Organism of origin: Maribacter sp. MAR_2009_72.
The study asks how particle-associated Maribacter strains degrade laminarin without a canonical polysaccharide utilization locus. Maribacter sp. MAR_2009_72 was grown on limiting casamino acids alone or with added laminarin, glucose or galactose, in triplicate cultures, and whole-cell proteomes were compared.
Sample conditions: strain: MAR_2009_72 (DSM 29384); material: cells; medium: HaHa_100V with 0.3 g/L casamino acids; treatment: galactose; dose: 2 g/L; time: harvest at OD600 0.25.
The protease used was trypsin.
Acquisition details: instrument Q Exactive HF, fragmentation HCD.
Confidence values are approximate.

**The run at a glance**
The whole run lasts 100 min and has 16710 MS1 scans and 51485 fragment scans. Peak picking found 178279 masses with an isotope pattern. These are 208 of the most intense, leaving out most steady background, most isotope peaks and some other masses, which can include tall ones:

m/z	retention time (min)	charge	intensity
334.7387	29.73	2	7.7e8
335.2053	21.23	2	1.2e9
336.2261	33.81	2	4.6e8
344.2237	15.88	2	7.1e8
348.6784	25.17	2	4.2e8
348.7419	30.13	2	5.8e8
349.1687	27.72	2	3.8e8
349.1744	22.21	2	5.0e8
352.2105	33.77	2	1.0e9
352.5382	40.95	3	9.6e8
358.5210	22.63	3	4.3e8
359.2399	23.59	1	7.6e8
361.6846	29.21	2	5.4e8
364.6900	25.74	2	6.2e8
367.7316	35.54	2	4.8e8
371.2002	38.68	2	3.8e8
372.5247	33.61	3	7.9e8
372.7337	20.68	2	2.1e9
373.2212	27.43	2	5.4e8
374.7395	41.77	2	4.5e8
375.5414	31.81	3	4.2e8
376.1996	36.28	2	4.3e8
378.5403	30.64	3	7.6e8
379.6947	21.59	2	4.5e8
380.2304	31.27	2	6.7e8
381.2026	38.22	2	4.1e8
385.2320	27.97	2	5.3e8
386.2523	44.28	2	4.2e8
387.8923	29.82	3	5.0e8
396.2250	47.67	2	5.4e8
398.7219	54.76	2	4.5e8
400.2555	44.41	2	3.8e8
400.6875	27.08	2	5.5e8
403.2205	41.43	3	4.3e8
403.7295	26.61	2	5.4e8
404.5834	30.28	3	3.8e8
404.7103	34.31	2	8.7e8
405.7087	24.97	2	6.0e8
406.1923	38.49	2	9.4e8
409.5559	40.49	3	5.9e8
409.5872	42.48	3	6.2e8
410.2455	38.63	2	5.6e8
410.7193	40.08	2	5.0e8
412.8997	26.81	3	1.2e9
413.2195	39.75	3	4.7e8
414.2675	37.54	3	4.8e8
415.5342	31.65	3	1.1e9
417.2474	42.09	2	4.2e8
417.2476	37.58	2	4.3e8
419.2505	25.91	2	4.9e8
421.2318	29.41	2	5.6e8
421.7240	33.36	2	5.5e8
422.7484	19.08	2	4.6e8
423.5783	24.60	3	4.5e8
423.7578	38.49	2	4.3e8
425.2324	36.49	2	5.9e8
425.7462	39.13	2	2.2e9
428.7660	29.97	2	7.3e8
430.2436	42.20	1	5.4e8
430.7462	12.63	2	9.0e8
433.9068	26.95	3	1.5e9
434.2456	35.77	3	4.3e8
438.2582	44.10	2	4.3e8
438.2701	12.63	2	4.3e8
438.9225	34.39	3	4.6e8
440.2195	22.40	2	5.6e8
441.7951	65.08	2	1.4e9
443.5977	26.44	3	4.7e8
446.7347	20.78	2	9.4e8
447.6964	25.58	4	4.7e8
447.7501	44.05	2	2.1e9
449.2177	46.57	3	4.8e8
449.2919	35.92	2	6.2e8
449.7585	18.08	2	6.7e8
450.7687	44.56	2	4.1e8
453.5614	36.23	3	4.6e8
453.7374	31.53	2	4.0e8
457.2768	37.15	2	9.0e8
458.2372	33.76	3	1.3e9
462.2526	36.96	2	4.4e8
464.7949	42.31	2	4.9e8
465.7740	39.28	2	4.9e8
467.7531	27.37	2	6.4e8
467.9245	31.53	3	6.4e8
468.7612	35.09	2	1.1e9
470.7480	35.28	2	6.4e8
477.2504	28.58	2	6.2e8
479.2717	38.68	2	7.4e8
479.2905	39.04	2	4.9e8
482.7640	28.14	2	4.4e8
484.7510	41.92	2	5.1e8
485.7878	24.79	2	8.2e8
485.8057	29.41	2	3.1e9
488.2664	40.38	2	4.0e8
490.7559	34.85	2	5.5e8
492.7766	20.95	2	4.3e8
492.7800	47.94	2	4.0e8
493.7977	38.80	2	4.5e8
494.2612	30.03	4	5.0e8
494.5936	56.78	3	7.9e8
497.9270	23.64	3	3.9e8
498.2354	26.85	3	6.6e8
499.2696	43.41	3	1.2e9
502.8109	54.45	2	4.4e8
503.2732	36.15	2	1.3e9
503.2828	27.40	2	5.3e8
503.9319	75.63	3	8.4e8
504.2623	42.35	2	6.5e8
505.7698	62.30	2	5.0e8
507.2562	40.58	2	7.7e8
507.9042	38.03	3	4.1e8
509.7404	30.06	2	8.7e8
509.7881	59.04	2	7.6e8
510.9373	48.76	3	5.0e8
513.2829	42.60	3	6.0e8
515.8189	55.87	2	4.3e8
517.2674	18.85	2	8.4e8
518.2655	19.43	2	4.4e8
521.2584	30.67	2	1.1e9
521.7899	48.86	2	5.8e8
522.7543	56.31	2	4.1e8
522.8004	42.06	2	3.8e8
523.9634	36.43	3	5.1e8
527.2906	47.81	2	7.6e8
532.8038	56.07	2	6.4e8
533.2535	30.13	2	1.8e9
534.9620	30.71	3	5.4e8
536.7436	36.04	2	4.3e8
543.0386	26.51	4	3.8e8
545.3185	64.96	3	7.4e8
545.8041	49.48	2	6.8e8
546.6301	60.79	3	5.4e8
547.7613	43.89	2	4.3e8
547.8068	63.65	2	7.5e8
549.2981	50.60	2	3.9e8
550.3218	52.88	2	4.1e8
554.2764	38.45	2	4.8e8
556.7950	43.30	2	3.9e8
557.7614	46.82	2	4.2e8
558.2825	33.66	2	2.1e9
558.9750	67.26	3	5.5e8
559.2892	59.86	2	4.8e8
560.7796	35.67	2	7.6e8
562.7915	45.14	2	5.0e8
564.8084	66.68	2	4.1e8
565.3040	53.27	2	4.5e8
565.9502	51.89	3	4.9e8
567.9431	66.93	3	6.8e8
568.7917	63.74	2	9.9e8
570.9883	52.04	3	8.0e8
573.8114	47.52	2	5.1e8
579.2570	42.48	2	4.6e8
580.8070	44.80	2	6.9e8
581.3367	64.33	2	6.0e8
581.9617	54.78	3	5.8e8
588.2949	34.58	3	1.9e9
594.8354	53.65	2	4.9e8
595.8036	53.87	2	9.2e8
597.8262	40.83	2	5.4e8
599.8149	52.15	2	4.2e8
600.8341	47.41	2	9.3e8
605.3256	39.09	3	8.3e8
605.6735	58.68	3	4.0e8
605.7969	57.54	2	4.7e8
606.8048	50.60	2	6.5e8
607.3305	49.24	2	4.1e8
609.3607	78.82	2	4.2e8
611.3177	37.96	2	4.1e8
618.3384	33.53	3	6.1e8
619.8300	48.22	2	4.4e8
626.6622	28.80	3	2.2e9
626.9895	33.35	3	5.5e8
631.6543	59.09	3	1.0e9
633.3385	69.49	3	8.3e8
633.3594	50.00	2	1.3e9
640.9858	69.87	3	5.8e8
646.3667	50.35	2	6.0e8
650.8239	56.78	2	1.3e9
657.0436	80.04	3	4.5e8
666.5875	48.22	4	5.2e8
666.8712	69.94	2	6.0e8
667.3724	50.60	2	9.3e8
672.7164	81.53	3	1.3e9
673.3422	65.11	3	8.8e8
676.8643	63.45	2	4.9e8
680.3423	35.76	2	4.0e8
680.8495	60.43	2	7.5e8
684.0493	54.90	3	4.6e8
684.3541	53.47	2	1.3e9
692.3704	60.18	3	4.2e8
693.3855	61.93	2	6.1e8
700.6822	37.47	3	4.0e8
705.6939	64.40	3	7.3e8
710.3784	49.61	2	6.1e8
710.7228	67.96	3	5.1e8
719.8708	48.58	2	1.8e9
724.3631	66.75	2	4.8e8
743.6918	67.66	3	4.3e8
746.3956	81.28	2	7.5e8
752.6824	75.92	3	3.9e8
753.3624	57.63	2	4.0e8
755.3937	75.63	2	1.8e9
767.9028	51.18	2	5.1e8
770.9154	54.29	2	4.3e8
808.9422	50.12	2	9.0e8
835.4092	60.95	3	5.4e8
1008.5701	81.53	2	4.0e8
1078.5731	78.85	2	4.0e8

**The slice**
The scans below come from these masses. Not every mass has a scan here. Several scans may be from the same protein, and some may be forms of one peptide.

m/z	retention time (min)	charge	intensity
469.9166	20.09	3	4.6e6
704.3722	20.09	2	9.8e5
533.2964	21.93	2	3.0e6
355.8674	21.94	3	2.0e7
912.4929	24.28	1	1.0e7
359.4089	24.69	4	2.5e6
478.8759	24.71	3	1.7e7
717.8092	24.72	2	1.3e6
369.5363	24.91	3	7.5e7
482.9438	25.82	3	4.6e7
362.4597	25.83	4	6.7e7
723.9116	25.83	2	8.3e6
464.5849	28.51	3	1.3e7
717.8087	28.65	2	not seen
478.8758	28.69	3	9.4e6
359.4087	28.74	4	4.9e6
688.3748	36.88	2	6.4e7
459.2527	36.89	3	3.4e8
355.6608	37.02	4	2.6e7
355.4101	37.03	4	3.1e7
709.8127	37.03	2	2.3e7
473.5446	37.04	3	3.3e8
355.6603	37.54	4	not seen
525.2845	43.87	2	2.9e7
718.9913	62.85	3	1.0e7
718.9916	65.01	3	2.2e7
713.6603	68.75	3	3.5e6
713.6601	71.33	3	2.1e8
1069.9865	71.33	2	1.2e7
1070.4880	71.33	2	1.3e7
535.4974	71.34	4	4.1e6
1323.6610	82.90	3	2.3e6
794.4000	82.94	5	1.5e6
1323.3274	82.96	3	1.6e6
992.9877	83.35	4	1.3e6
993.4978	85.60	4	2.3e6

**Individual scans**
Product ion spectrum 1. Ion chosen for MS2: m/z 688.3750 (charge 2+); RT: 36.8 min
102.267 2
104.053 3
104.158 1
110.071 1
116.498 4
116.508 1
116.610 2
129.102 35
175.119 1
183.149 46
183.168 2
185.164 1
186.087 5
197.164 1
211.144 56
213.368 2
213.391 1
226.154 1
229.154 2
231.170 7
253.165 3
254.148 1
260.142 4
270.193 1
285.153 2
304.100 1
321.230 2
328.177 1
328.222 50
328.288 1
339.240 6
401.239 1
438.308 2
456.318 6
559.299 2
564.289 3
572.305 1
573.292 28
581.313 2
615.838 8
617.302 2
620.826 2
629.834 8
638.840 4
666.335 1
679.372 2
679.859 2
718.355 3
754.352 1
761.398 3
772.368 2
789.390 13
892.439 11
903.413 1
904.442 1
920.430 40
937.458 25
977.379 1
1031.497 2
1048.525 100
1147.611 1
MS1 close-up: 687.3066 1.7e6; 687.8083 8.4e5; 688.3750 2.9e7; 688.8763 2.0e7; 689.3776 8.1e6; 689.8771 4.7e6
Potential peptides:
1. LRESMTAMKPIV, 0.99
Peak labels: 1048.525 = b9, 211.144 = int(PI), 328.222 = y3, 183.149 = int(PI-CO), 920.430 = b8, 573.292 = b10++, 789.390 = b7, 892.439 = a8, 629.834 = b11++, 231.170 = y2, 456.318 = y4, 339.240 = int(KPI), 260.142 = int(MK), 718.355 = b6, 564.289 = b10-H2O++, 761.398 = a7, 104.053 = M immonium, 253.165 = b2-NH3, 679.859 = parent-NH3++, 617.302 = b5, 438.308 = y4-H2O, 772.368 = b7-NH3, 1031.497 = b9-NH3, 620.826 = b11-H2O++, 679.372 = parent-H2O++, 270.193 = b2, 226.154 = int(KP)

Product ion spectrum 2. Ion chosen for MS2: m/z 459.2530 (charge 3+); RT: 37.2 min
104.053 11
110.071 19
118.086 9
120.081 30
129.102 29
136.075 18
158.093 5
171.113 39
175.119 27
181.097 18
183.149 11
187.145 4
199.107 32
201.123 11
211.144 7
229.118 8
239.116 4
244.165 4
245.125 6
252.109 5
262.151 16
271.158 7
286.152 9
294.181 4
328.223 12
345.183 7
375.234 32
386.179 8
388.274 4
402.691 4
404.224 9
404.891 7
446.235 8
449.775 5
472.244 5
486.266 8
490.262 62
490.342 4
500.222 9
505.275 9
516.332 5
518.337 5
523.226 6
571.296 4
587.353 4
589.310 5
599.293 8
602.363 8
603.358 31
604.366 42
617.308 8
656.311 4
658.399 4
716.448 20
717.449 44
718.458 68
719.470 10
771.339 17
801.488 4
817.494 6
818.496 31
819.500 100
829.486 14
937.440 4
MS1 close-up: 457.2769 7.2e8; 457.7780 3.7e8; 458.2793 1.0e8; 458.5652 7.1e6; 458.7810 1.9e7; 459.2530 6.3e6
Potential peptides:
1. LRESMTAMKPIV, 0.90
Peak labels: 328.223 = y3, 104.053 = M immonium, 118.086 = y1, 599.293 = b5-H2O, 486.266 = b4, 617.308 = b5, 589.310 = a5, 587.353 = y5, 658.399 = y6, 294.181 = y5++

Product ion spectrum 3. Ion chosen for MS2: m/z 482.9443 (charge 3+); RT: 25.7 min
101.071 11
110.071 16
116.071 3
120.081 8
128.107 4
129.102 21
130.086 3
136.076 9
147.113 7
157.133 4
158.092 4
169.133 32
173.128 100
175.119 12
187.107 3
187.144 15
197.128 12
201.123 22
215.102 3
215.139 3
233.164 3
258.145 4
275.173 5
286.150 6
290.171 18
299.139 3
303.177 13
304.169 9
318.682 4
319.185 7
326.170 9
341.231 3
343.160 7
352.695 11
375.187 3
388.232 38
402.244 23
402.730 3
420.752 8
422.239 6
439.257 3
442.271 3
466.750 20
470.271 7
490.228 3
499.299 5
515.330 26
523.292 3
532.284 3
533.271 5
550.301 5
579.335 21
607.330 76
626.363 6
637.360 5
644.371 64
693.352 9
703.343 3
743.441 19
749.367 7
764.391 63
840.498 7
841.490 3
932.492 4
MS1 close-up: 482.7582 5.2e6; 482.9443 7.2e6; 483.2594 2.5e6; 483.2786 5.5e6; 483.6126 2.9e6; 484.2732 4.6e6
Potential peptides:
1. ALREHPVEIVGAR, 0.99
Peak labels: 607.330 = b5, 644.371 = y6, 169.133 = int(PV-CO), 515.330 = y5, 402.244 = y4, 579.335 = a5, 466.750 = b8++, 743.441 = y7, 110.071 = H immonium, 303.177 = y3, 175.119 = y1, 197.128 = int(PV), 352.695 = b6++, 304.169 = b5++, 326.170 = int(PVE), 420.752 = y8++, 840.498 = y8, 470.271 = b4, 626.363 = y6-H2O, 286.150 = y3-NH3, 158.092 = y1-NH3, 157.133 = a2, 932.492 = b8, 523.292 = b9++, 341.231 = b3, 439.257 = int(PVEI)

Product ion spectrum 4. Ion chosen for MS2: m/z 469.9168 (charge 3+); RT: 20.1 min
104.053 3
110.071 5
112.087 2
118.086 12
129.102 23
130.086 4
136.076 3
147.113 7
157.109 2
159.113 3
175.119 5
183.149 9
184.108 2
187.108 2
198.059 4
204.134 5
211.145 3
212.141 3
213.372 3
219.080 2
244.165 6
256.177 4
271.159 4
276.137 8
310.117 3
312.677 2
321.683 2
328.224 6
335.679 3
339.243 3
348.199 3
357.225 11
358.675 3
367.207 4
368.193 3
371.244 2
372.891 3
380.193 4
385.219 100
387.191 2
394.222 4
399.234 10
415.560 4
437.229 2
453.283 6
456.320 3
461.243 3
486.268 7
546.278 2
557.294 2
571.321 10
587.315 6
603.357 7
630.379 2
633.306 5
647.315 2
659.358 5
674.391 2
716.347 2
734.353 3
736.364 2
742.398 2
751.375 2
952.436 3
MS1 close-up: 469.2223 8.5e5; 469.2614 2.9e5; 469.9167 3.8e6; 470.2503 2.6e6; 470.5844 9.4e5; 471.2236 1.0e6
Against scan 2, this peptide measures about 31.99 Da heavier. Shared peaks include that scan's b4, y1 and y3.
Potential peptides:
1. LRESM(ox)TAM(ox)KPIV, 0.99
Peak labels: 118.086 = y1, 399.234 = b3, 486.268 = b4, 603.357 = y5, 328.224 = y3, 633.306 = b5, 734.353 = b6, 358.675 = b6-H2O++, 456.320 = y4, 104.053 = M immonium, 952.436 = b8, 112.087 = R-NH3 immonium, 371.244 = a3, 716.347 = b6-H2O, 674.391 = y6

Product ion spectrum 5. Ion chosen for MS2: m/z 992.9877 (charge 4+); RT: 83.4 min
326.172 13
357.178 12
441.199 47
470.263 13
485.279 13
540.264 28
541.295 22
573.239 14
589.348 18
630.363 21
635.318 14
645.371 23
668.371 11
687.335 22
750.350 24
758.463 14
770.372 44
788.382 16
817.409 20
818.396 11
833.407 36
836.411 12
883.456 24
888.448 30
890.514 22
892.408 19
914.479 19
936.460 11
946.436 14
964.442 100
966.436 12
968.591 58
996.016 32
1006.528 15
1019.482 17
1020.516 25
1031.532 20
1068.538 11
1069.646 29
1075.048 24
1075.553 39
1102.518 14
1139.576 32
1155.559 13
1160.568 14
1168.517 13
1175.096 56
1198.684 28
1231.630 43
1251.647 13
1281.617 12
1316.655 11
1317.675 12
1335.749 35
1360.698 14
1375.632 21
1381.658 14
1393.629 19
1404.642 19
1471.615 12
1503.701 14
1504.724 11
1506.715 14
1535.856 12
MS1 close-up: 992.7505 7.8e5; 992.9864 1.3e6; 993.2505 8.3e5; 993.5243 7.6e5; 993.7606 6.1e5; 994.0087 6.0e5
Potential peptides:
1. AGVELAFEAMTESGIIAESAYYESLHETPLIANTIAR picked at isotope +1, 0.90
Peak labels: 968.591 = y9, 1175.096 = y21++, 1231.630 = y22++, 1075.553 = y19++ iso1, 1335.749 = y12, 996.016 = y17++, 1139.576 = y20++, 888.448 = b9, 1069.646 = y10, 1198.684 = y11, 1075.048 = y19++, 645.371 = y6, 541.295 = b6, 1375.632 = b14-H2O, 1031.532 = y18++, 817.409 = b8, 1393.629 = b14, 914.479 = y16++, 1019.482 = b10, 1102.518 = b11-H2O, 758.463 = y7, 1506.715 = b15, 470.263 = b5, 1535.856 = y14, 357.178 = b4, 668.371 = y12++

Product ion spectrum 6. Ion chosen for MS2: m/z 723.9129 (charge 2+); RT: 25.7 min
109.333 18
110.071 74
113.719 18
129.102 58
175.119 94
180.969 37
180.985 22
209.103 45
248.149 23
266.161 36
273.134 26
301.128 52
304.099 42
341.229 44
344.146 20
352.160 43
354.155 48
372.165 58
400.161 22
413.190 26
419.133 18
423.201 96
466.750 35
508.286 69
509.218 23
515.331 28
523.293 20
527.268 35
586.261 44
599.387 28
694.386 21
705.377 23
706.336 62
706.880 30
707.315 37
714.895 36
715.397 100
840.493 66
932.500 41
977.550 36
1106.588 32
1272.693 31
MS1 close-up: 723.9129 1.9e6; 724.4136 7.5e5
Same neutral mass as scan 3, in a different charge state and at about the same time. The peaks in common include that scan's b3, b8, b8++, b9++, y1, y5 and y8.
Potential peptides:
1. ALREHPVEIVGAR, 0.99
Peak labels: 715.397 = parent-NH3++, 175.119 = y1, 110.071 = H immonium, 840.493 = y8, 341.229 = b3, 932.500 = b8, 714.895 = parent-H2O++, 977.550 = y9, 466.750 = b8++, 1106.588 = y10, 1272.693 = b12, 515.331 = y5, 523.293 = b9++

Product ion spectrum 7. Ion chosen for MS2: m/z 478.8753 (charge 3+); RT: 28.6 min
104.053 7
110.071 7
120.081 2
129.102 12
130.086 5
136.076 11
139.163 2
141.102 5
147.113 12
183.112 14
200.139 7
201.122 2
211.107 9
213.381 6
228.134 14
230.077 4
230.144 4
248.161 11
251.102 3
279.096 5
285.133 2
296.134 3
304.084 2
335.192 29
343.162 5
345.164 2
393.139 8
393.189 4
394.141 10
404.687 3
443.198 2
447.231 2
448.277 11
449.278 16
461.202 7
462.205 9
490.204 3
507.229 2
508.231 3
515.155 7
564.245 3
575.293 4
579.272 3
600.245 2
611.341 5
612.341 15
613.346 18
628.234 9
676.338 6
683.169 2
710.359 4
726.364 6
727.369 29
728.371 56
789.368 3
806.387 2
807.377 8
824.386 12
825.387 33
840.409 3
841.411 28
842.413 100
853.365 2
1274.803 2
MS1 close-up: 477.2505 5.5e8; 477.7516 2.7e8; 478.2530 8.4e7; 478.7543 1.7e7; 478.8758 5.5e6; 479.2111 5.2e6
Potential peptides:
1. HM(ox)DDIMTGHFSK, 0.90
Peak labels: 147.113 = y1, 129.102 = y1-H2O, 628.234 = b5, 807.377 = y7, 110.071 = H immonium, 104.053 = M immonium, 515.155 = b4, 676.338 = y6, 130.086 = y1-NH3, 575.293 = y5, 789.368 = y7-H2O, 120.081 = F immonium, 600.245 = a5

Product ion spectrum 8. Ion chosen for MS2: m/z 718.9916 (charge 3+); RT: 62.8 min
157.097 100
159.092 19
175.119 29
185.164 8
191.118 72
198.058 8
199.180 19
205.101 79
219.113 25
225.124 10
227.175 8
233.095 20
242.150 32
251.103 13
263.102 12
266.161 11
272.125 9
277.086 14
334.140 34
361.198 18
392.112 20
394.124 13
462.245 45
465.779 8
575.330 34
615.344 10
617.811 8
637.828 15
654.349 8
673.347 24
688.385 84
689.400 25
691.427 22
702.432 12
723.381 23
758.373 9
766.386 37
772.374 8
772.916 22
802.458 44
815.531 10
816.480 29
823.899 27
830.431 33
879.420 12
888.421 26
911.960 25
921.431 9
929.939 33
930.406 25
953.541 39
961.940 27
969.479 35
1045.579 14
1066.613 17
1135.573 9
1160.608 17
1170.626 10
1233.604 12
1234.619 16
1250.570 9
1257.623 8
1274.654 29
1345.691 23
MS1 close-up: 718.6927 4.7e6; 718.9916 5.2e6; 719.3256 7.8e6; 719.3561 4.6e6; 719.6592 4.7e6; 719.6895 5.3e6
Potential peptides:
1. TMM(ox)EDWANDDKNLLTWR, 0.99
Peak labels: 205.101 = a2, 462.245 = y3, 802.458 = y6, 766.386 = y12++, 575.330 = y4, 929.939 = y15-CH4SO++, 175.119 = y1, 1274.654 = y10, 961.940 = y15++, 823.899 = y13++, 888.421 = y14++, 673.347 = y11++, 1345.691 = y11, 392.112 = int(M(ox)ED), 233.095 = b2, 159.092 = W immonium, 361.198 = y2, 1160.608 = y9, 637.828 = y10++, 1045.579 = y8, 879.420 = y14-H2O++, 1257.623 = y10-NH3, 465.779 = y7++

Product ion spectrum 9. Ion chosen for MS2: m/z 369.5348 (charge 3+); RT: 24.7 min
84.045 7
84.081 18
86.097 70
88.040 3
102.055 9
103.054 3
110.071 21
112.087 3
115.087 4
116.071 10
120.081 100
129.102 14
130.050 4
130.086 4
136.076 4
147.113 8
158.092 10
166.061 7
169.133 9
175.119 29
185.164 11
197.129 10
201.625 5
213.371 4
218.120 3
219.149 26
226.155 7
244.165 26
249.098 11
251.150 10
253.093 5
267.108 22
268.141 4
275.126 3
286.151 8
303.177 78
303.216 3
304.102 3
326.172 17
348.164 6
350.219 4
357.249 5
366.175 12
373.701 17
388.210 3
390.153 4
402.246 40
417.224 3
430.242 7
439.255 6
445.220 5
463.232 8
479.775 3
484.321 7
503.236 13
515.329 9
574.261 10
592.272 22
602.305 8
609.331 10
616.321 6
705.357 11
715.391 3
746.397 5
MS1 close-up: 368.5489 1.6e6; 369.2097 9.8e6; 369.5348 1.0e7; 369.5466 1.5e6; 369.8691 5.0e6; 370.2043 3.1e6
Against scan 3, this peptide measures about 340.23 Da lighter. Recurring here: that scan's y1, y3, y4 and y5. Moved by the same mass: that scan's b5 to 267.108 (b2 here), b8 to 592.272 (b5 here).
Potential peptides:
1. EHPVEIVGAR, 0.90
Peak labels: 303.177 = y3, 86.097 = L/I immonium, 402.246 = y4, 175.119 = y1, 267.108 = b2, 592.272 = b5, 110.071 = H immonium, 326.172 = int(PVE), 249.098 = b2-H2O, 705.357 = b6, 574.261 = b5-H2O, 158.092 = y1-NH3, 197.129 = int(PV), 169.133 = int(PV-CO), 102.055 = a1, 515.329 = y5, 463.232 = b4, 286.151 = y3-NH3, 84.045 = E-H2O immonium, 439.255 = int(PVEI), 201.625 = y4++, 445.220 = b4-H2O, 112.087 = R-NH3 immonium

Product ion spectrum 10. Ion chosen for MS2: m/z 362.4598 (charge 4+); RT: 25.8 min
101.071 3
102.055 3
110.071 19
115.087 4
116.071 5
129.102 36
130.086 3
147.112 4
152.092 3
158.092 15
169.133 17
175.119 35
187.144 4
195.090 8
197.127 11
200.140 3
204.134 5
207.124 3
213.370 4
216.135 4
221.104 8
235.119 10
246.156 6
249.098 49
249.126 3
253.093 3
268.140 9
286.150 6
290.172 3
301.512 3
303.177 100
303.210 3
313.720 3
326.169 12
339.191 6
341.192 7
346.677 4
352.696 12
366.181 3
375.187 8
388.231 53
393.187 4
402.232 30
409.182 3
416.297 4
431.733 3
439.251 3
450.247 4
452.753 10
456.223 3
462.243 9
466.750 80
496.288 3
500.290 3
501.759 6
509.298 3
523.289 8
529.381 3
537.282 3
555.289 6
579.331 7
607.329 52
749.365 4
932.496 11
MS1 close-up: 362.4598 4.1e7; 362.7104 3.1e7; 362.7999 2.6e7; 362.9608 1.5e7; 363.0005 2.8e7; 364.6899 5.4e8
The same neutral mass as scan 3, at another charge and at about the same time. The peaks in common include scan 3's b5, b6++, b8, b8++, b9++, y1 and y3.
Potential peptides:
1. ALREHPVEIVGAR, 0.99
Peak labels: 303.177 = y3, 466.750 = b8++, 607.329 = b5, 175.119 = y1, 402.232 = b7++, 110.071 = H immonium, 169.133 = int(PV-CO), 158.092 = y1-NH3, 352.696 = b6++, 326.169 = int(PVE), 932.496 = b8, 197.127 = int(PV), 235.119 = int(HP), 523.289 = b9++, 286.150 = y3-NH3, 246.156 = y2, 207.124 = int(HP-CO), 439.251 = int(PVEI), 102.055 = E immonium, 152.092 = y3++

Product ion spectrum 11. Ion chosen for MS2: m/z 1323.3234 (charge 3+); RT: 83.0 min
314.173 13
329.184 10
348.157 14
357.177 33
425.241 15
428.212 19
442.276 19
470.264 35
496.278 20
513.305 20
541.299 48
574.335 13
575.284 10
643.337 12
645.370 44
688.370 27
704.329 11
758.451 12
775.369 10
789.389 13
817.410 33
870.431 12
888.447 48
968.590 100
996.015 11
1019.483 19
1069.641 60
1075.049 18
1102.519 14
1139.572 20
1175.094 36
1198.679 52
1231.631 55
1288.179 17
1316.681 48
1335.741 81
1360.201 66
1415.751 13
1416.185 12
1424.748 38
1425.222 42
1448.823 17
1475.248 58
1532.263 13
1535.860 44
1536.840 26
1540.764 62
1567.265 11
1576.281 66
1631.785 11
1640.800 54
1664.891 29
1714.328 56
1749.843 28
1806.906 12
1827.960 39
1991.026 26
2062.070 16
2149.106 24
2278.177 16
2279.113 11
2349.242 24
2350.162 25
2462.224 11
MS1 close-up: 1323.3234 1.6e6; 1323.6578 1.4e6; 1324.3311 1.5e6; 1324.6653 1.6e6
Potential peptides:
1. AGVELAFEAMTESGIIAESAYYESLHETPLIANTIAR, 0.99
Peak labels: 968.590 = y9, 1335.741 = y12, 1576.281 = y29++, 1360.201 = y25++, 1540.764 = y28++, 1069.641 = y10, 1475.248 = y27++, 1714.328 = y31++, 1231.631 = y22++, 1640.800 = y30++, 1198.679 = y11, 541.299 = b6, 888.447 = b9, 1316.681 = y24++, 1535.860 = y14, 645.370 = y6, 1827.960 = y16, 1175.094 = y21++, 470.264 = b5, 817.410 = b8, 357.177 = b4, 1664.891 = y15, 1749.843 = y32++, 688.370 = b7, 1991.026 = y17, 2149.106 = y19, 513.305 = a6, 1139.572 = y20++, 442.276 = y4-H2O, 1019.483 = b10, 1075.049 = y19++, 1288.179 = y23++, 1448.823 = y13, 2062.070 = y18, 348.157 = int(AFE), 1102.519 = b11-H2O, 1532.263 = y28-NH3++, 314.173 = int(ELA), 574.335 = y5, 758.451 = y7, 870.431 = b9-H2O, 1567.265 = y29-H2O++, 1631.785 = y30-H2O++, 2462.224 = y22, 996.015 = y17++, 329.184 = a4

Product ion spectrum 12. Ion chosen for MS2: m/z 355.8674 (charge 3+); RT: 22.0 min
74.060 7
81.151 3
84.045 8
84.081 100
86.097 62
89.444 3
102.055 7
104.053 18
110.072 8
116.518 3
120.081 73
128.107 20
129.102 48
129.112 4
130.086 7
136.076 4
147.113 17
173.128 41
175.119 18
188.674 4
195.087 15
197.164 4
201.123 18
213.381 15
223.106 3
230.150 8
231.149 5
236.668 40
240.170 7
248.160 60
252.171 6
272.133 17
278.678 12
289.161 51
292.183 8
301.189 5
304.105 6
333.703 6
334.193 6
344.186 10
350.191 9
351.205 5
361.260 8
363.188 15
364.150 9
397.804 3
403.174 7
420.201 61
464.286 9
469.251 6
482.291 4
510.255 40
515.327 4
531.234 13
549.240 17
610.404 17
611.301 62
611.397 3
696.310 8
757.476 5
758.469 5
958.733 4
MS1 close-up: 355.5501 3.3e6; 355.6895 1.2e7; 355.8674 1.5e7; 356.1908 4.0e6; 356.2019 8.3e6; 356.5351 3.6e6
Potential peptides:
1. KKLFEMNR, 0.99
Peak labels: 84.081 = K-NH3 immonium, 120.081 = F immonium, 86.097 = L/I immonium, 420.201 = y3, 289.161 = y2, 129.102 = b2++, 175.119 = y1, 104.053 = M immonium, 272.133 = y2-NH3, 549.240 = y4, 531.234 = y4-H2O, 350.191 = parent-NH3+++, 84.045 = E-H2O immonium, 696.310 = y5, 102.055 = E immonium, 240.170 = b2-NH3, 403.174 = y3-NH3, 469.251 = y7++, 129.112 = R immonium

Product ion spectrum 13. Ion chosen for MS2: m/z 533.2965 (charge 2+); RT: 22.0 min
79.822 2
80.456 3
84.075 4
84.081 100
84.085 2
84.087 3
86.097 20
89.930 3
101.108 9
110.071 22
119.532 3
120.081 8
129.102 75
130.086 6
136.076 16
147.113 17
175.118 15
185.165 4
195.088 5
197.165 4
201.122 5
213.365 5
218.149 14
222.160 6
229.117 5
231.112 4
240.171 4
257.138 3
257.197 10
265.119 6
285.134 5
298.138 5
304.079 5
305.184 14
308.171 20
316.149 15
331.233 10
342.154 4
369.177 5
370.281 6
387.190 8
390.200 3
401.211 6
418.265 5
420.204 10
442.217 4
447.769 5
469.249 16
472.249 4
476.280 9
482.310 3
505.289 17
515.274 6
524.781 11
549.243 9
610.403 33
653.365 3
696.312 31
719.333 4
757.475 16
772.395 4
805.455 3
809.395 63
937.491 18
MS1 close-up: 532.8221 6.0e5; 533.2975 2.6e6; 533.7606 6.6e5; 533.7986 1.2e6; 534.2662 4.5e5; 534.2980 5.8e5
The same neutral mass as scan 12, in a different charge state and at about the same time. The peaks in common include scan 12's y1, y3, y4, y5 and y7++.
Potential peptides:
1. KKLFEMNR, 0.99
Peak labels: 84.081 = K-NH3 immonium, 809.395 = y6, 696.312 = y5, 86.097 = L/I immonium, 937.491 = y7, 469.249 = y7++, 175.118 = y1, 524.781 = parent-NH3++, 257.197 = b2, 420.204 = y3, 549.243 = y4, 101.108 = a1, 120.081 = F immonium, 370.281 = b3, 240.171 = b2-NH3, 390.200 = int(LFE)

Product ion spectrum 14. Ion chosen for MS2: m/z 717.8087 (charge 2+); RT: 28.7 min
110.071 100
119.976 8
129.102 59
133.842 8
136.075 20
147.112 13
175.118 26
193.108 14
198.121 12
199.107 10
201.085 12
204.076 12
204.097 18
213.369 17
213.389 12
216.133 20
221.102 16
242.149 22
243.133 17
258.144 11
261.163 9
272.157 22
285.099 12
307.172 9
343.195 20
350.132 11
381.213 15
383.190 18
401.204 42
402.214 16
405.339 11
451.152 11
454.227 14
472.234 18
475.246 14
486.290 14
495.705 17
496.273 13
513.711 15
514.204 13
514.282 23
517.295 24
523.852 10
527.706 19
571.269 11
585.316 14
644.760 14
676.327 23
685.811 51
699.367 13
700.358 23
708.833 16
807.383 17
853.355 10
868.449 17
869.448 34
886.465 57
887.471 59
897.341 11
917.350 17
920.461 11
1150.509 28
Potential peptides:
1. HM(ox)DDIMTGHFSK, 0.99
Peak labels: 110.071 = H immonium, 129.102 = y1-H2O, 685.811 = parent-CH4SO++, 1150.509 = y10, 216.133 = y2-H2O, 527.706 = b9++, 917.350 = b8, 807.383 = y7, 221.102 = b2-CH4SO, 381.213 = y3, 644.760 = b11++, 147.112 = y1, 285.099 = b2, 920.461 = y8, 451.152 = b4-CH4SO

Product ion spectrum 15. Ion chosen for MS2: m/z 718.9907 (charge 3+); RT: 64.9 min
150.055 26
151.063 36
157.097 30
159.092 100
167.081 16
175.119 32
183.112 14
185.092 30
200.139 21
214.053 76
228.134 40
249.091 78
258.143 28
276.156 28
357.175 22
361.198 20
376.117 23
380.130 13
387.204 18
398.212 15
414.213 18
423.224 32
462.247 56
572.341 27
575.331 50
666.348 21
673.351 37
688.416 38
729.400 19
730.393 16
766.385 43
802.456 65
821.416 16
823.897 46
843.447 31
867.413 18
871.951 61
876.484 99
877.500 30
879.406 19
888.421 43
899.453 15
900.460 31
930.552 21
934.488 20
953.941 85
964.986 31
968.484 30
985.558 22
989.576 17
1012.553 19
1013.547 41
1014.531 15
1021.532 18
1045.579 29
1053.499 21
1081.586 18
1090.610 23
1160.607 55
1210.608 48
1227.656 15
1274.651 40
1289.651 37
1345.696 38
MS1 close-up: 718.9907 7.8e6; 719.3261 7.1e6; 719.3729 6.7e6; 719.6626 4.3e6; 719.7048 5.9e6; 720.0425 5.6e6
The same precursor as scan 8, but 2 min later. A modification may sit on another residue here, which would move the fragments between the two sites. The peaks in common include that scan's y8, y9, y10, y11, y11++, y12++, y13++ and y14++.
Potential peptides:
1. TM(ox)MEDWANDDKNLLTWR, 0.99
Peak labels: 159.092 = W immonium, 953.941 = y15++, 249.091 = b2, 802.456 = y6, 462.247 = y3, 1160.607 = y9, 575.331 = y4, 823.897 = y13++, 888.421 = y14++, 766.385 = y12++, 1274.651 = y10, 688.416 = y5, 1345.696 = y11, 673.351 = y11++, 175.119 = y1, 185.092 = b2-CH4SO, 1045.579 = y8, 376.117 = int(MED), 930.552 = y7, 361.198 = y2, 380.130 = b3
Likely also present: AGVWGLTDEHTIPIYNIEK, 3+, precursor 719.37. Ions: 228.134 = b3, 276.156 = y2, 414.213 = b4, 666.348 = y5, 876.484 = y7, 1090.610 = y9

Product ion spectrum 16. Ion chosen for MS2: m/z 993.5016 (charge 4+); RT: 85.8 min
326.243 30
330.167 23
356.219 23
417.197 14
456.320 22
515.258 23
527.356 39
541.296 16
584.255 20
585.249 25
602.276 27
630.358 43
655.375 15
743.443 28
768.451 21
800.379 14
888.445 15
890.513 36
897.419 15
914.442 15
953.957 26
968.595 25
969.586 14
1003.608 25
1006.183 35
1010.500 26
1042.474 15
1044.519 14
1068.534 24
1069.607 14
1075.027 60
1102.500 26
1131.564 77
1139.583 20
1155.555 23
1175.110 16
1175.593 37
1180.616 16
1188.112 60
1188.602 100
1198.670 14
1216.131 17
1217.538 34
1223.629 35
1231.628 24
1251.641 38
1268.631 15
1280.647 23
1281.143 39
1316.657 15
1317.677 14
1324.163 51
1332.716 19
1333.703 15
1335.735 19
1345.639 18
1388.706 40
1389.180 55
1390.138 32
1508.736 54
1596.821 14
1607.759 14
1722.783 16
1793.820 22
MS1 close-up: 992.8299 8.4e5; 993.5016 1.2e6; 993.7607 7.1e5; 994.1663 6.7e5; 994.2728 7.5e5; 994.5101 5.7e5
Potential peptides:
1. AGVELAFEAMTESGIIAESAYYESLHETPLIANTIAR picked at isotope +3, 0.90
Peak labels: 968.595 = y9, 1231.628 = y22++, 1280.647 = y35+++, 1139.583 = y20++, 1335.735 = y12, 1175.110 = y21++, 541.296 = b6, 888.445 = b9, 1198.670 = y11

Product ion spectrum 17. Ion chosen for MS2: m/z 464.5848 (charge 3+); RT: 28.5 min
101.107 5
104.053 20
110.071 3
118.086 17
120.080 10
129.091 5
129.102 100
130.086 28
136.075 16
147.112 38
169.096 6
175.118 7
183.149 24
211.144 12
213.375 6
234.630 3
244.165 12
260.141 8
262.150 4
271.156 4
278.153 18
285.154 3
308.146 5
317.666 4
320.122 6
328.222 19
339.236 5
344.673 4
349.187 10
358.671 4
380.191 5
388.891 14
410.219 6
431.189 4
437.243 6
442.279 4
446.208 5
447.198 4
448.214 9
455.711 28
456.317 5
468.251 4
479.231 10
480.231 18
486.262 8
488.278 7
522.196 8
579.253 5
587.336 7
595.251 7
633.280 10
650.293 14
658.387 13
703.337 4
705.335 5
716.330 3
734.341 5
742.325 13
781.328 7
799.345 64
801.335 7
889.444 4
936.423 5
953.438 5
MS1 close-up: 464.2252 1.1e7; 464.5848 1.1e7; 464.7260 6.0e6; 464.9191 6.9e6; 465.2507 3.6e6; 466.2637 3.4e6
Relative to scan 4, this peptide measures about 16.00 Da lighter. The peaks in common include that scan's b4, b6, y1, y3 and y4. Shifted by that mass: scan 4's b8 to 936.423, y6 to 658.387.
Potential peptides:
1. LRESM(ox)TAMKPIV, 0.90
Peak labels: 104.053 = M immonium, 328.222 = y3, 118.086 = y1, 658.387 = y6, 486.262 = b4, 456.317 = y4, 734.341 = b6, 308.146 = b5-H2O++, 936.423 = b8, 101.107 = K immonium, 468.251 = b4-H2O, 889.444 = y8-NH3, 358.671 = b6-H2O++, 234.630 = b4-H2O++, 716.330 = b6-H2O

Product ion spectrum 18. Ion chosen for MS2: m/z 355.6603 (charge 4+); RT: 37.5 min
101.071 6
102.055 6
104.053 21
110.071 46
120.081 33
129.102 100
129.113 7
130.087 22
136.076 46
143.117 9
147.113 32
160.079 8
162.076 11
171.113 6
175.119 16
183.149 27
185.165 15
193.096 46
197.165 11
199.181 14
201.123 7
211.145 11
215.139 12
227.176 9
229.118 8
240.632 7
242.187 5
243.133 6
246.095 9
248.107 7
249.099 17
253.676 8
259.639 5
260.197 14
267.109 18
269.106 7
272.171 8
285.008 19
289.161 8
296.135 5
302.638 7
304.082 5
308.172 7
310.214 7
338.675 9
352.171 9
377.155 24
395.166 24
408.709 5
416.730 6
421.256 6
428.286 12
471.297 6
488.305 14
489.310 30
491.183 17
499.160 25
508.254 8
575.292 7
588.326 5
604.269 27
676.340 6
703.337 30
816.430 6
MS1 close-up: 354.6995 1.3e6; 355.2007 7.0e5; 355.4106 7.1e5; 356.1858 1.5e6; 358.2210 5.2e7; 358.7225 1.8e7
Potential peptides:
1. HMDDIMTGHFSK picked at isotope +1, 0.90
Peak labels: 129.102 = y1-H2O, 110.071 = H immonium, 120.081 = F immonium, 147.113 = y1, 499.160 = b4, 130.087 = y1-NH3, 104.053 = M immonium, 338.675 = y6++, 269.106 = b2, 575.292 = y5, 676.340 = y6, 296.135 = int(TGH), 259.639 = y4++

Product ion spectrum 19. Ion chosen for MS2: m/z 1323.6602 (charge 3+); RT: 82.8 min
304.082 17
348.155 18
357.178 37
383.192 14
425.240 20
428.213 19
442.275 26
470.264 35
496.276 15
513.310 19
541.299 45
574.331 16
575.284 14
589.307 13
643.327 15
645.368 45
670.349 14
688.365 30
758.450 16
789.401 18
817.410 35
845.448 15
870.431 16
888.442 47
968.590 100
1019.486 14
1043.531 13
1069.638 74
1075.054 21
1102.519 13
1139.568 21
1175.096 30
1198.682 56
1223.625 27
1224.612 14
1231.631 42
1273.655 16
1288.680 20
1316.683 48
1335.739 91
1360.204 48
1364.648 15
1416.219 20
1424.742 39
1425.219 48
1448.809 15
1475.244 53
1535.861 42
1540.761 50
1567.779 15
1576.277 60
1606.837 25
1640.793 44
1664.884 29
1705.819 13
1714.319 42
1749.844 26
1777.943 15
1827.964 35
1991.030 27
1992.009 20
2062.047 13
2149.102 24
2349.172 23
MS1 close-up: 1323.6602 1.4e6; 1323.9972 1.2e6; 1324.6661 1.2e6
Potential peptides:
1. AGVELAFEAMTESGIIAESAYYESLHETPLIANTIAR picked at isotope +1, 0.99
Peak labels: 968.590 = y9, 1335.739 = y12, 1069.638 = y10, 1576.277 = y29++, 1198.682 = y11, 1475.244 = y27++, 1540.761 = y28++, 1360.204 = y25++, 1316.683 = y24++, 888.442 = b9, 541.299 = b6, 645.368 = y6, 1640.793 = y30++, 1231.631 = y22++, 1535.861 = y14, 1714.319 = y31++, 1424.742 = y26++, 357.178 = b4, 817.410 = b8, 1827.964 = y16, 470.264 = b5, 1175.096 = y21++, 688.365 = b7, 1664.884 = y15, 1991.030 = y17, 442.275 = y4-H2O, 1749.844 = y32++, 2149.102 = y19, 2349.172 = y21, 1139.568 = y20++, 1075.054 = y19++, 1416.219 = y26-NH3++, 348.155 = int(AFE), 758.450 = y7, 574.331 = y5, 870.431 = b9-H2O, 1448.809 = y13, 1567.779 = y29-NH3++, 670.349 = b7-H2O, 1019.486 = b10, 2062.047 = y18, 1705.819 = y31-NH3++, 1102.519 = b11-H2O

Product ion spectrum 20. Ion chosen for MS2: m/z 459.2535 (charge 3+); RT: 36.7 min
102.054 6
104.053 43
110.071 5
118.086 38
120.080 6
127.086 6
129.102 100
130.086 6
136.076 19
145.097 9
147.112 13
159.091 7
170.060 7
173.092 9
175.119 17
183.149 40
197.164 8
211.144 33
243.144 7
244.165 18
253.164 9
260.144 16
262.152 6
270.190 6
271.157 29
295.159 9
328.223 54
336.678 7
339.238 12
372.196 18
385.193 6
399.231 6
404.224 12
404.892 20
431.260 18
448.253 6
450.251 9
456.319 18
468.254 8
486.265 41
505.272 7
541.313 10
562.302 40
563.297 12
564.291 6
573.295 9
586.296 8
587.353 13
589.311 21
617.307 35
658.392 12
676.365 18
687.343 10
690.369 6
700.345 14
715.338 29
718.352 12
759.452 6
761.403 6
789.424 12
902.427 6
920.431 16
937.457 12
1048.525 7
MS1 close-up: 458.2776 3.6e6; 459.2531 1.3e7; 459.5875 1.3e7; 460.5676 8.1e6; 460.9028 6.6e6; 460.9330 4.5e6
Same precursor as scan 2. Shared peaks include that scan's b4, b5, y1, y3, y5 and y6.
Potential peptides:
1. LRESMTAMKPIV, 0.99
Peak labels: 328.223 = y3, 104.053 = M immonium, 486.265 = b4, 118.086 = y1, 617.307 = b5, 589.311 = a5, 456.319 = y4, 920.431 = b8, 700.345 = b6-H2O, 587.353 = y5, 658.392 = y6, 718.352 = b6, 339.238 = int(KPI), 573.295 = b10++, 253.164 = b2-NH3, 468.254 = b4-H2O, 1048.525 = b9, 564.291 = b10-H2O++, 399.231 = b3, 127.086 = b2-NH3++, 102.054 = E immonium, 902.427 = b8-H2O, 270.190 = b2, 759.452 = y7

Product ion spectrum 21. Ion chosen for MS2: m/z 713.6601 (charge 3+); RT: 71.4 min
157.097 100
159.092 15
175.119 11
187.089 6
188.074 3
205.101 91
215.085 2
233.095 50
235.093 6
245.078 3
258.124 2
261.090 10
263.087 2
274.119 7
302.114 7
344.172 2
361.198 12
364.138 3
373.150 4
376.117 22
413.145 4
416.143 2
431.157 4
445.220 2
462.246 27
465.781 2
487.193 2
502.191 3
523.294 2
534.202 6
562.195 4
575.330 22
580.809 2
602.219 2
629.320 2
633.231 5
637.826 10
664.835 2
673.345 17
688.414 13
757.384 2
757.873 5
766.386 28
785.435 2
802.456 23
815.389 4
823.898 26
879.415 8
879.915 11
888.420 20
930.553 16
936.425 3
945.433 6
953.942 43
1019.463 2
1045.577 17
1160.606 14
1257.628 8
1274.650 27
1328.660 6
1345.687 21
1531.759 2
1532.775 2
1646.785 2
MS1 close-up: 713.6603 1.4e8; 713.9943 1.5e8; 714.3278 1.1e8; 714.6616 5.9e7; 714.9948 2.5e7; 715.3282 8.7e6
Compared with scan 15, the neutral mass is about 15.99 Da lighter. Recurring here: scan 15's y9, y10, y11, y11++, y12++, y13++, y14++ and y15++. Moved by the same mass: that scan's b2 to 233.095, b3 to 364.138.
Potential peptides:
1. TMMEDWANDDKNLLTWR, 0.99
Peak labels: 205.101 = a2, 233.095 = b2, 953.942 = y15++, 766.386 = y12++, 462.246 = y3, 1274.650 = y10, 823.898 = y13++, 802.456 = y6, 376.117 = int(MED), 575.330 = y4, 1345.687 = y11, 888.420 = y14++, 673.345 = y11++, 1045.577 = y8, 930.553 = y7, 159.092 = W immonium, 1160.606 = y9, 688.414 = y5, 361.198 = y2, 175.119 = y1, 879.915 = y14-NH3++, 637.826 = y10++, 261.090 = int(ME), 1257.628 = y10-NH3, 879.415 = y14-H2O++, 274.119 = int(DW-CO), 302.114 = int(DW), 1328.660 = y11-NH3, 235.093 = int(MM-CO), 945.433 = y15-NH3++, 757.873 = y12-NH3++, 815.389 = y13-NH3++, 373.150 = int(DWA), 431.157 = int(EDW), 413.145 = int(EDW-H2O), 562.195 = int(MEDW), 502.191 = int(EDWA), 364.138 = b3, 245.078 = int(ED), 263.087 = int(MM), 1532.775 = y12 iso1, 629.320 = y10-NH3++, 465.781 = y7++, 258.124 = int(WA), 580.809 = y9++, 523.294 = y8++, 1646.785 = y13, 1531.759 = y12, 445.220 = y3-NH3, 416.143 = int(ANDD), 1019.463 = y16++, 664.835 = y11-NH3++, 757.384 = y12-H2O++, 487.193 = int(DWAN), 344.172 = y2-NH3, 785.435 = y6-NH3, 215.085 = b2-H2O

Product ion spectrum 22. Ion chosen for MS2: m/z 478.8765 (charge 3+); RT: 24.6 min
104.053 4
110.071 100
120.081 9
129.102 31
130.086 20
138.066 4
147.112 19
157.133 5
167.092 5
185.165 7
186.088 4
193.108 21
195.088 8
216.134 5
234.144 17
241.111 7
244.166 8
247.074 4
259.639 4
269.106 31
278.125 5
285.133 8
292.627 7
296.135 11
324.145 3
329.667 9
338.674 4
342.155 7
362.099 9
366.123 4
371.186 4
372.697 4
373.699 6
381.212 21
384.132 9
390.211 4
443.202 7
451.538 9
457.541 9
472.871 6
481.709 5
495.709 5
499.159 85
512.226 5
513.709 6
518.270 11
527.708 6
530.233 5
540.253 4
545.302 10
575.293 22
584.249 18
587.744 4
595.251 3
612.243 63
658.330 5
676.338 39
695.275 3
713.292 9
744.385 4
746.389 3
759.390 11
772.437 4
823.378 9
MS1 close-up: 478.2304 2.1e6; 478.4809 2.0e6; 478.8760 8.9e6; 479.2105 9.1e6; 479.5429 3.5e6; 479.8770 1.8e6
Same precursor as scan 7, but 4 min earlier. A modification may sit on another residue here, which would move the fragments between the two sites. Recurring here: scan 7's y1, y5 and y6.
Potential peptides:
1. HMDDIM(ox)TGHFSK, 0.99
Peak labels: 110.071 = H immonium, 499.159 = b4, 612.243 = b5, 676.338 = y6, 269.106 = b2, 129.102 = y1-H2O, 575.293 = y5, 381.212 = y3, 130.086 = y1-NH3, 147.112 = y1, 584.249 = a5, 234.144 = y2, 296.135 = int(TGH), 518.270 = y4, 457.541 = parent-CH4SO+++, 329.667 = y6-H2O++, 823.378 = y7, 362.099 = int(MDD), 384.132 = b3, 120.081 = F immonium, 285.133 = int(HF), 195.088 = int(GH), 342.155 = int(GHF), 241.111 = a2, 443.202 = int(TGHF), 472.871 = parent-H2O+++, 527.708 = b9++, 658.330 = y6-H2O, 278.125 = int(TGH-H2O), 167.092 = int(GH-CO), 216.134 = y2-H2O, 104.053 = M immonium, 259.639 = y4++, 366.123 = b3-H2O, 247.074 = int(MD), 338.674 = y6++, 695.275 = b6-CH4SO

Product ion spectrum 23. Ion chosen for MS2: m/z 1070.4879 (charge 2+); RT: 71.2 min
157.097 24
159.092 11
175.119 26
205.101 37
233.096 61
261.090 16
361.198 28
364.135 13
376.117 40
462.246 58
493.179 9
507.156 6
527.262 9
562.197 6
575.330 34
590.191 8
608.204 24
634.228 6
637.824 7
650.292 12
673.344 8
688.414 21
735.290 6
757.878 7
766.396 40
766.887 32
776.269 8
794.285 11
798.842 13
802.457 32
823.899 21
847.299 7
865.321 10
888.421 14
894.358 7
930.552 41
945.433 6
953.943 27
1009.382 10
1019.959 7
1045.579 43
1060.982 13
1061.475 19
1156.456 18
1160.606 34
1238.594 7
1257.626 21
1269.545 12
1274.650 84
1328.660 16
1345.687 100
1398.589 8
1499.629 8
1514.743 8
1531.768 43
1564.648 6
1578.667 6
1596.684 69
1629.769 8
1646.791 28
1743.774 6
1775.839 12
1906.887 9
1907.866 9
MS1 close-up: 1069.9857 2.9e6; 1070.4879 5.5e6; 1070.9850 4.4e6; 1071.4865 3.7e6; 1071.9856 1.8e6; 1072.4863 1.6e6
Potential peptides:
1. TMMEDWANDDKNLLTWR picked at isotope +1, 0.99
Peak labels: 1345.687 = y11, 1274.650 = y10, 233.096 = b2, 462.246 = y3, 1531.768 = y12, 1045.579 = y8, 930.552 = y7, 376.117 = int(MED), 205.101 = a2, 575.330 = y4, 1160.606 = y9, 802.457 = y6, 361.198 = y2, 1646.791 = y13, 953.943 = y15++, 175.119 = y1, 608.204 = b5, 1257.626 = y10-NH3, 688.414 = y5, 823.899 = y13++, 1061.475 = parent-NH3++, 261.090 = int(ME), 1328.660 = y11-NH3, 888.421 = y14++, 364.135 = b3, 1060.982 = parent-H2O++, 1775.839 = y14, 159.092 = W immonium, 794.285 = b6, 865.321 = b7, 493.179 = b4, 1906.887 = y15, 673.344 = y11++, 590.191 = b5-H2O, 1629.769 = y13-NH3, 776.269 = b6-H2O, 1514.743 = y12-NH3, 757.878 = y12-NH3++, 637.824 = y10++, 945.433 = y15-NH3++, 507.156 = int(MMED), 1564.648 = b13, 562.197 = int(MEDW)

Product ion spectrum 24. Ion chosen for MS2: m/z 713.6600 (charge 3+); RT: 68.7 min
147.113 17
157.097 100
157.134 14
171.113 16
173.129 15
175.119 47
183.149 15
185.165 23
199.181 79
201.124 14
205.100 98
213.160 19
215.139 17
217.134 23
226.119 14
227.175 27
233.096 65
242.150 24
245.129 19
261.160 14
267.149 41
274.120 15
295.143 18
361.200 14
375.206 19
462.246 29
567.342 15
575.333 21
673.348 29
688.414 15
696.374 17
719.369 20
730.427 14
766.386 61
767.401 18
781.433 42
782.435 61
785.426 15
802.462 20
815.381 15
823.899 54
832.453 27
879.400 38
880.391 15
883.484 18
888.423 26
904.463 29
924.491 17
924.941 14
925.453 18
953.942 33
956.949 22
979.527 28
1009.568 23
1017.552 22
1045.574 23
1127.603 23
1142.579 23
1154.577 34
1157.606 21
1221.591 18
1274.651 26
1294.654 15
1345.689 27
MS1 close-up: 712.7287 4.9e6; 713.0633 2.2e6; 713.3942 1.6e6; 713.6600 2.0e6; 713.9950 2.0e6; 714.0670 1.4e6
The same precursor as scan 21, but 3 min earlier. The peaks in common include that scan's y8, y10, y11, y11++, y12++, y13++, y14++ and y15++.
Potential peptides:
1. TMMEDWANDDKNLLTWR, 0.99
Peak labels: 205.100 = a2, 233.096 = b2, 766.386 = y12++, 823.899 = y13++, 175.119 = y1, 953.942 = y15++, 462.246 = y3, 673.348 = y11++, 1345.689 = y11, 888.423 = y14++, 1274.651 = y10, 1045.574 = y8, 575.333 = y4, 802.462 = y6, 785.426 = y6-NH3, 815.381 = y13-NH3++, 688.414 = y5, 361.200 = y2

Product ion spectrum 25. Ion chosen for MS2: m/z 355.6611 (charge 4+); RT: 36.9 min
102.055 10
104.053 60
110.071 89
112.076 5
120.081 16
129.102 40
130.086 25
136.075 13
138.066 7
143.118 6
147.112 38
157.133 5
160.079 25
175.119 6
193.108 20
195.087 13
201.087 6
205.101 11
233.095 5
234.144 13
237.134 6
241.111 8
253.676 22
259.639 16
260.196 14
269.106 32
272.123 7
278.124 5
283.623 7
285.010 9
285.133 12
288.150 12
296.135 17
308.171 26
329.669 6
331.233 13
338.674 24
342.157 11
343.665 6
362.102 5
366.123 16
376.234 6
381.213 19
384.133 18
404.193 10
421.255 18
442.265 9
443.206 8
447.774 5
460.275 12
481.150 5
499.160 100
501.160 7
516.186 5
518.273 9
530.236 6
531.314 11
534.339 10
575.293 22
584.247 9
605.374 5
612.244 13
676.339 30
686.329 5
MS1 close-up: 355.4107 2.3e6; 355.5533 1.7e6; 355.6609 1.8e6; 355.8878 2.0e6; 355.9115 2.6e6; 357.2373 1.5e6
Potential peptides:
1. HMDDIMTGHFSK picked at isotope +1, 0.99
Peak labels: 499.160 = b4, 110.071 = H immonium, 104.053 = M immonium, 129.102 = y1-H2O, 147.112 = y1, 269.106 = b2, 676.339 = y6, 130.086 = y1-NH3, 338.674 = y6++, 575.293 = y5, 381.213 = y3, 384.133 = b3, 296.135 = int(TGH), 259.639 = y4++, 366.123 = b3-H2O, 120.081 = F immonium, 195.087 = int(GH), 612.244 = b5, 234.144 = y2, 288.150 = y5++, 285.133 = int(HF), 342.157 = int(GHF), 205.101 = int(MT-CO), 404.193 = y7++, 584.247 = a5, 518.273 = y4, 241.111 = a2, 443.206 = int(TGHF), 329.669 = y6-H2O++, 278.124 = int(TGH-H2O), 481.150 = b4-H2O, 233.095 = int(MT), 362.102 = int(MDD)

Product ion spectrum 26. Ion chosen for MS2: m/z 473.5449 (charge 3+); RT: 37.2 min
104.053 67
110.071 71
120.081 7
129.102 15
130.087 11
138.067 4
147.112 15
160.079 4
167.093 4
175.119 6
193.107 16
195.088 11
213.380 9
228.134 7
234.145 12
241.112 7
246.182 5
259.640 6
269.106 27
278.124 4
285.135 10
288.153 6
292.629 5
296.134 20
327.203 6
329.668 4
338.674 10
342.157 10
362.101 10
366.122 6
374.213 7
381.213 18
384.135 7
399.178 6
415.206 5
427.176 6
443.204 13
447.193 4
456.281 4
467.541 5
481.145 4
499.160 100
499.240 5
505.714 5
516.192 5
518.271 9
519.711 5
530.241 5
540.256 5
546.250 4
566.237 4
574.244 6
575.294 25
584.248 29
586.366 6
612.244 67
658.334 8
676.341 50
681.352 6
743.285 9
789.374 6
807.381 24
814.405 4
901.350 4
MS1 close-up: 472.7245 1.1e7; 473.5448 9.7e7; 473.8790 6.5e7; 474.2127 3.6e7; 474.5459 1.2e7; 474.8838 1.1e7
Against scan 14, this peptide measures about 15.99 Da lighter. Shared peaks include that scan's y1, y3 and y7. Shifted by that mass, divided by the ion's charge: scan 14's b2 to 269.106, b8 to 901.350, b9++ to 519.711.
Potential peptides:
1. HMDDIMTGHFSK, 0.99
Peak labels: 499.160 = b4, 110.071 = H immonium, 612.244 = b5, 104.053 = M immonium, 676.341 = y6, 584.248 = a5, 269.106 = b2, 575.294 = y5, 807.381 = y7, 296.134 = int(TGH), 381.213 = y3, 147.112 = y1, 129.102 = y1-H2O, 443.204 = int(TGHF), 234.145 = y2, 195.088 = int(GH), 130.087 = y1-NH3, 338.674 = y6++, 342.157 = int(GHF), 362.101 = int(MDD), 285.135 = int(HF), 743.285 = b6, 518.271 = y4, 658.334 = y6-H2O, 384.135 = b3, 241.112 = a2, 120.081 = F immonium, 366.122 = b3-H2O, 259.640 = y4++, 427.176 = int(MTGH), 789.374 = y7-H2O, 288.153 = y5++, 519.711 = b9++, 467.541 = parent-H2O+++, 167.093 = int(GH-CO), 329.668 = y6-H2O++, 278.124 = int(TGH-H2O), 901.350 = b8, 481.145 = b4-H2O

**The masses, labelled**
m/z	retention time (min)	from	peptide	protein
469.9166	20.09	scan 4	LRESM(ox)TAM(ox)KPIV	ilvC
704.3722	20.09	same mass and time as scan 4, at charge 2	LRESM(ox)TAM(ox)KPIV	ilvC
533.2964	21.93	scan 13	KKLFEMNR	ilvC
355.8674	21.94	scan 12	KKLFEMNR	ilvC
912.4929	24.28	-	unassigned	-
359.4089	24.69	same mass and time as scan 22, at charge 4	HMDDIM(ox)TGHFSK	ilvC
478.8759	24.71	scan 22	HMDDIM(ox)TGHFSK	ilvC
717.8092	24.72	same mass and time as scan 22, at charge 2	HMDDIM(ox)TGHFSK	ilvC
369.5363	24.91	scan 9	EHPVEIVGAR	ilvC
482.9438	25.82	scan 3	ALREHPVEIVGAR	ilvC
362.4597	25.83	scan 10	ALREHPVEIVGAR	ilvC
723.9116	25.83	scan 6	ALREHPVEIVGAR	ilvC
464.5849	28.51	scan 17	LRESM(ox)TAMKPIV	ilvC
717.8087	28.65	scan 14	HM(ox)DDIMTGHFSK	ilvC
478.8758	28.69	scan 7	HM(ox)DDIMTGHFSK	ilvC
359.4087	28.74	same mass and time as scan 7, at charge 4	HM(ox)DDIMTGHFSK	ilvC
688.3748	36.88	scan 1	LRESMTAMKPIV	ilvC
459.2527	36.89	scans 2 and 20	LRESMTAMKPIV	ilvC
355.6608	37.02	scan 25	HMDDIMTGHFSK picked at isotope +1	ilvC
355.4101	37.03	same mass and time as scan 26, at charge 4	HMDDIMTGHFSK	ilvC
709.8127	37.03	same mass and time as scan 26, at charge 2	HMDDIMTGHFSK	ilvC
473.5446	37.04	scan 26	HMDDIMTGHFSK	ilvC
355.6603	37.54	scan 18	HMDDIMTGHFSK picked at isotope +1	ilvC
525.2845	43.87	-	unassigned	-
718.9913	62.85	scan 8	TMM(ox)EDWANDDKNLLTWR	ilvC
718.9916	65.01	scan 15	TM(ox)MEDWANDDKNLLTWR	ilvC
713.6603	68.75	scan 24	TMMEDWANDDKNLLTWR	ilvC
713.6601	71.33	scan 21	TMMEDWANDDKNLLTWR	ilvC
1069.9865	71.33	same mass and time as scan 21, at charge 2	TMMEDWANDDKNLLTWR	ilvC
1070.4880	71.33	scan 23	TMMEDWANDDKNLLTWR picked at isotope +1	ilvC
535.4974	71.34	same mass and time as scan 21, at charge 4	TMMEDWANDDKNLLTWR	ilvC
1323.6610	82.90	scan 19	AGVELAFEAMTESGIIAESAYYESLHETPLIANTIAR picked at isotope +1	ilvC
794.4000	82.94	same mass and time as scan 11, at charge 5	AGVELAFEAMTESGIIAESAYYESLHETPLIANTIAR	ilvC
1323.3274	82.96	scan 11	AGVELAFEAMTESGIIAESAYYESLHETPLIANTIAR	ilvC
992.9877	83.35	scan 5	AGVELAFEAMTESGIIAESAYYESLHETPLIANTIAR picked at isotope +1	ilvC
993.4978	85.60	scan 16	AGVELAFEAMTESGIIAESAYYESLHETPLIANTIAR picked at isotope +3	ilvC

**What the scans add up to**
- Scans 1, 2, 3, 4, 5, 6, 7, 8, 9, 10, 11, 12, 13, 14, 15, 16, 17, 18, 19, 20, 21, 22, 23, 24, 25 and 26: 7 peptides of Ketol-acid reductoisomerase (NADP(+)) (ilvC, A0A1H4R2J9, Maribacter dokdonensis). These scans cover residues 303-331, 367-411 and 467-491 of its 491 residues.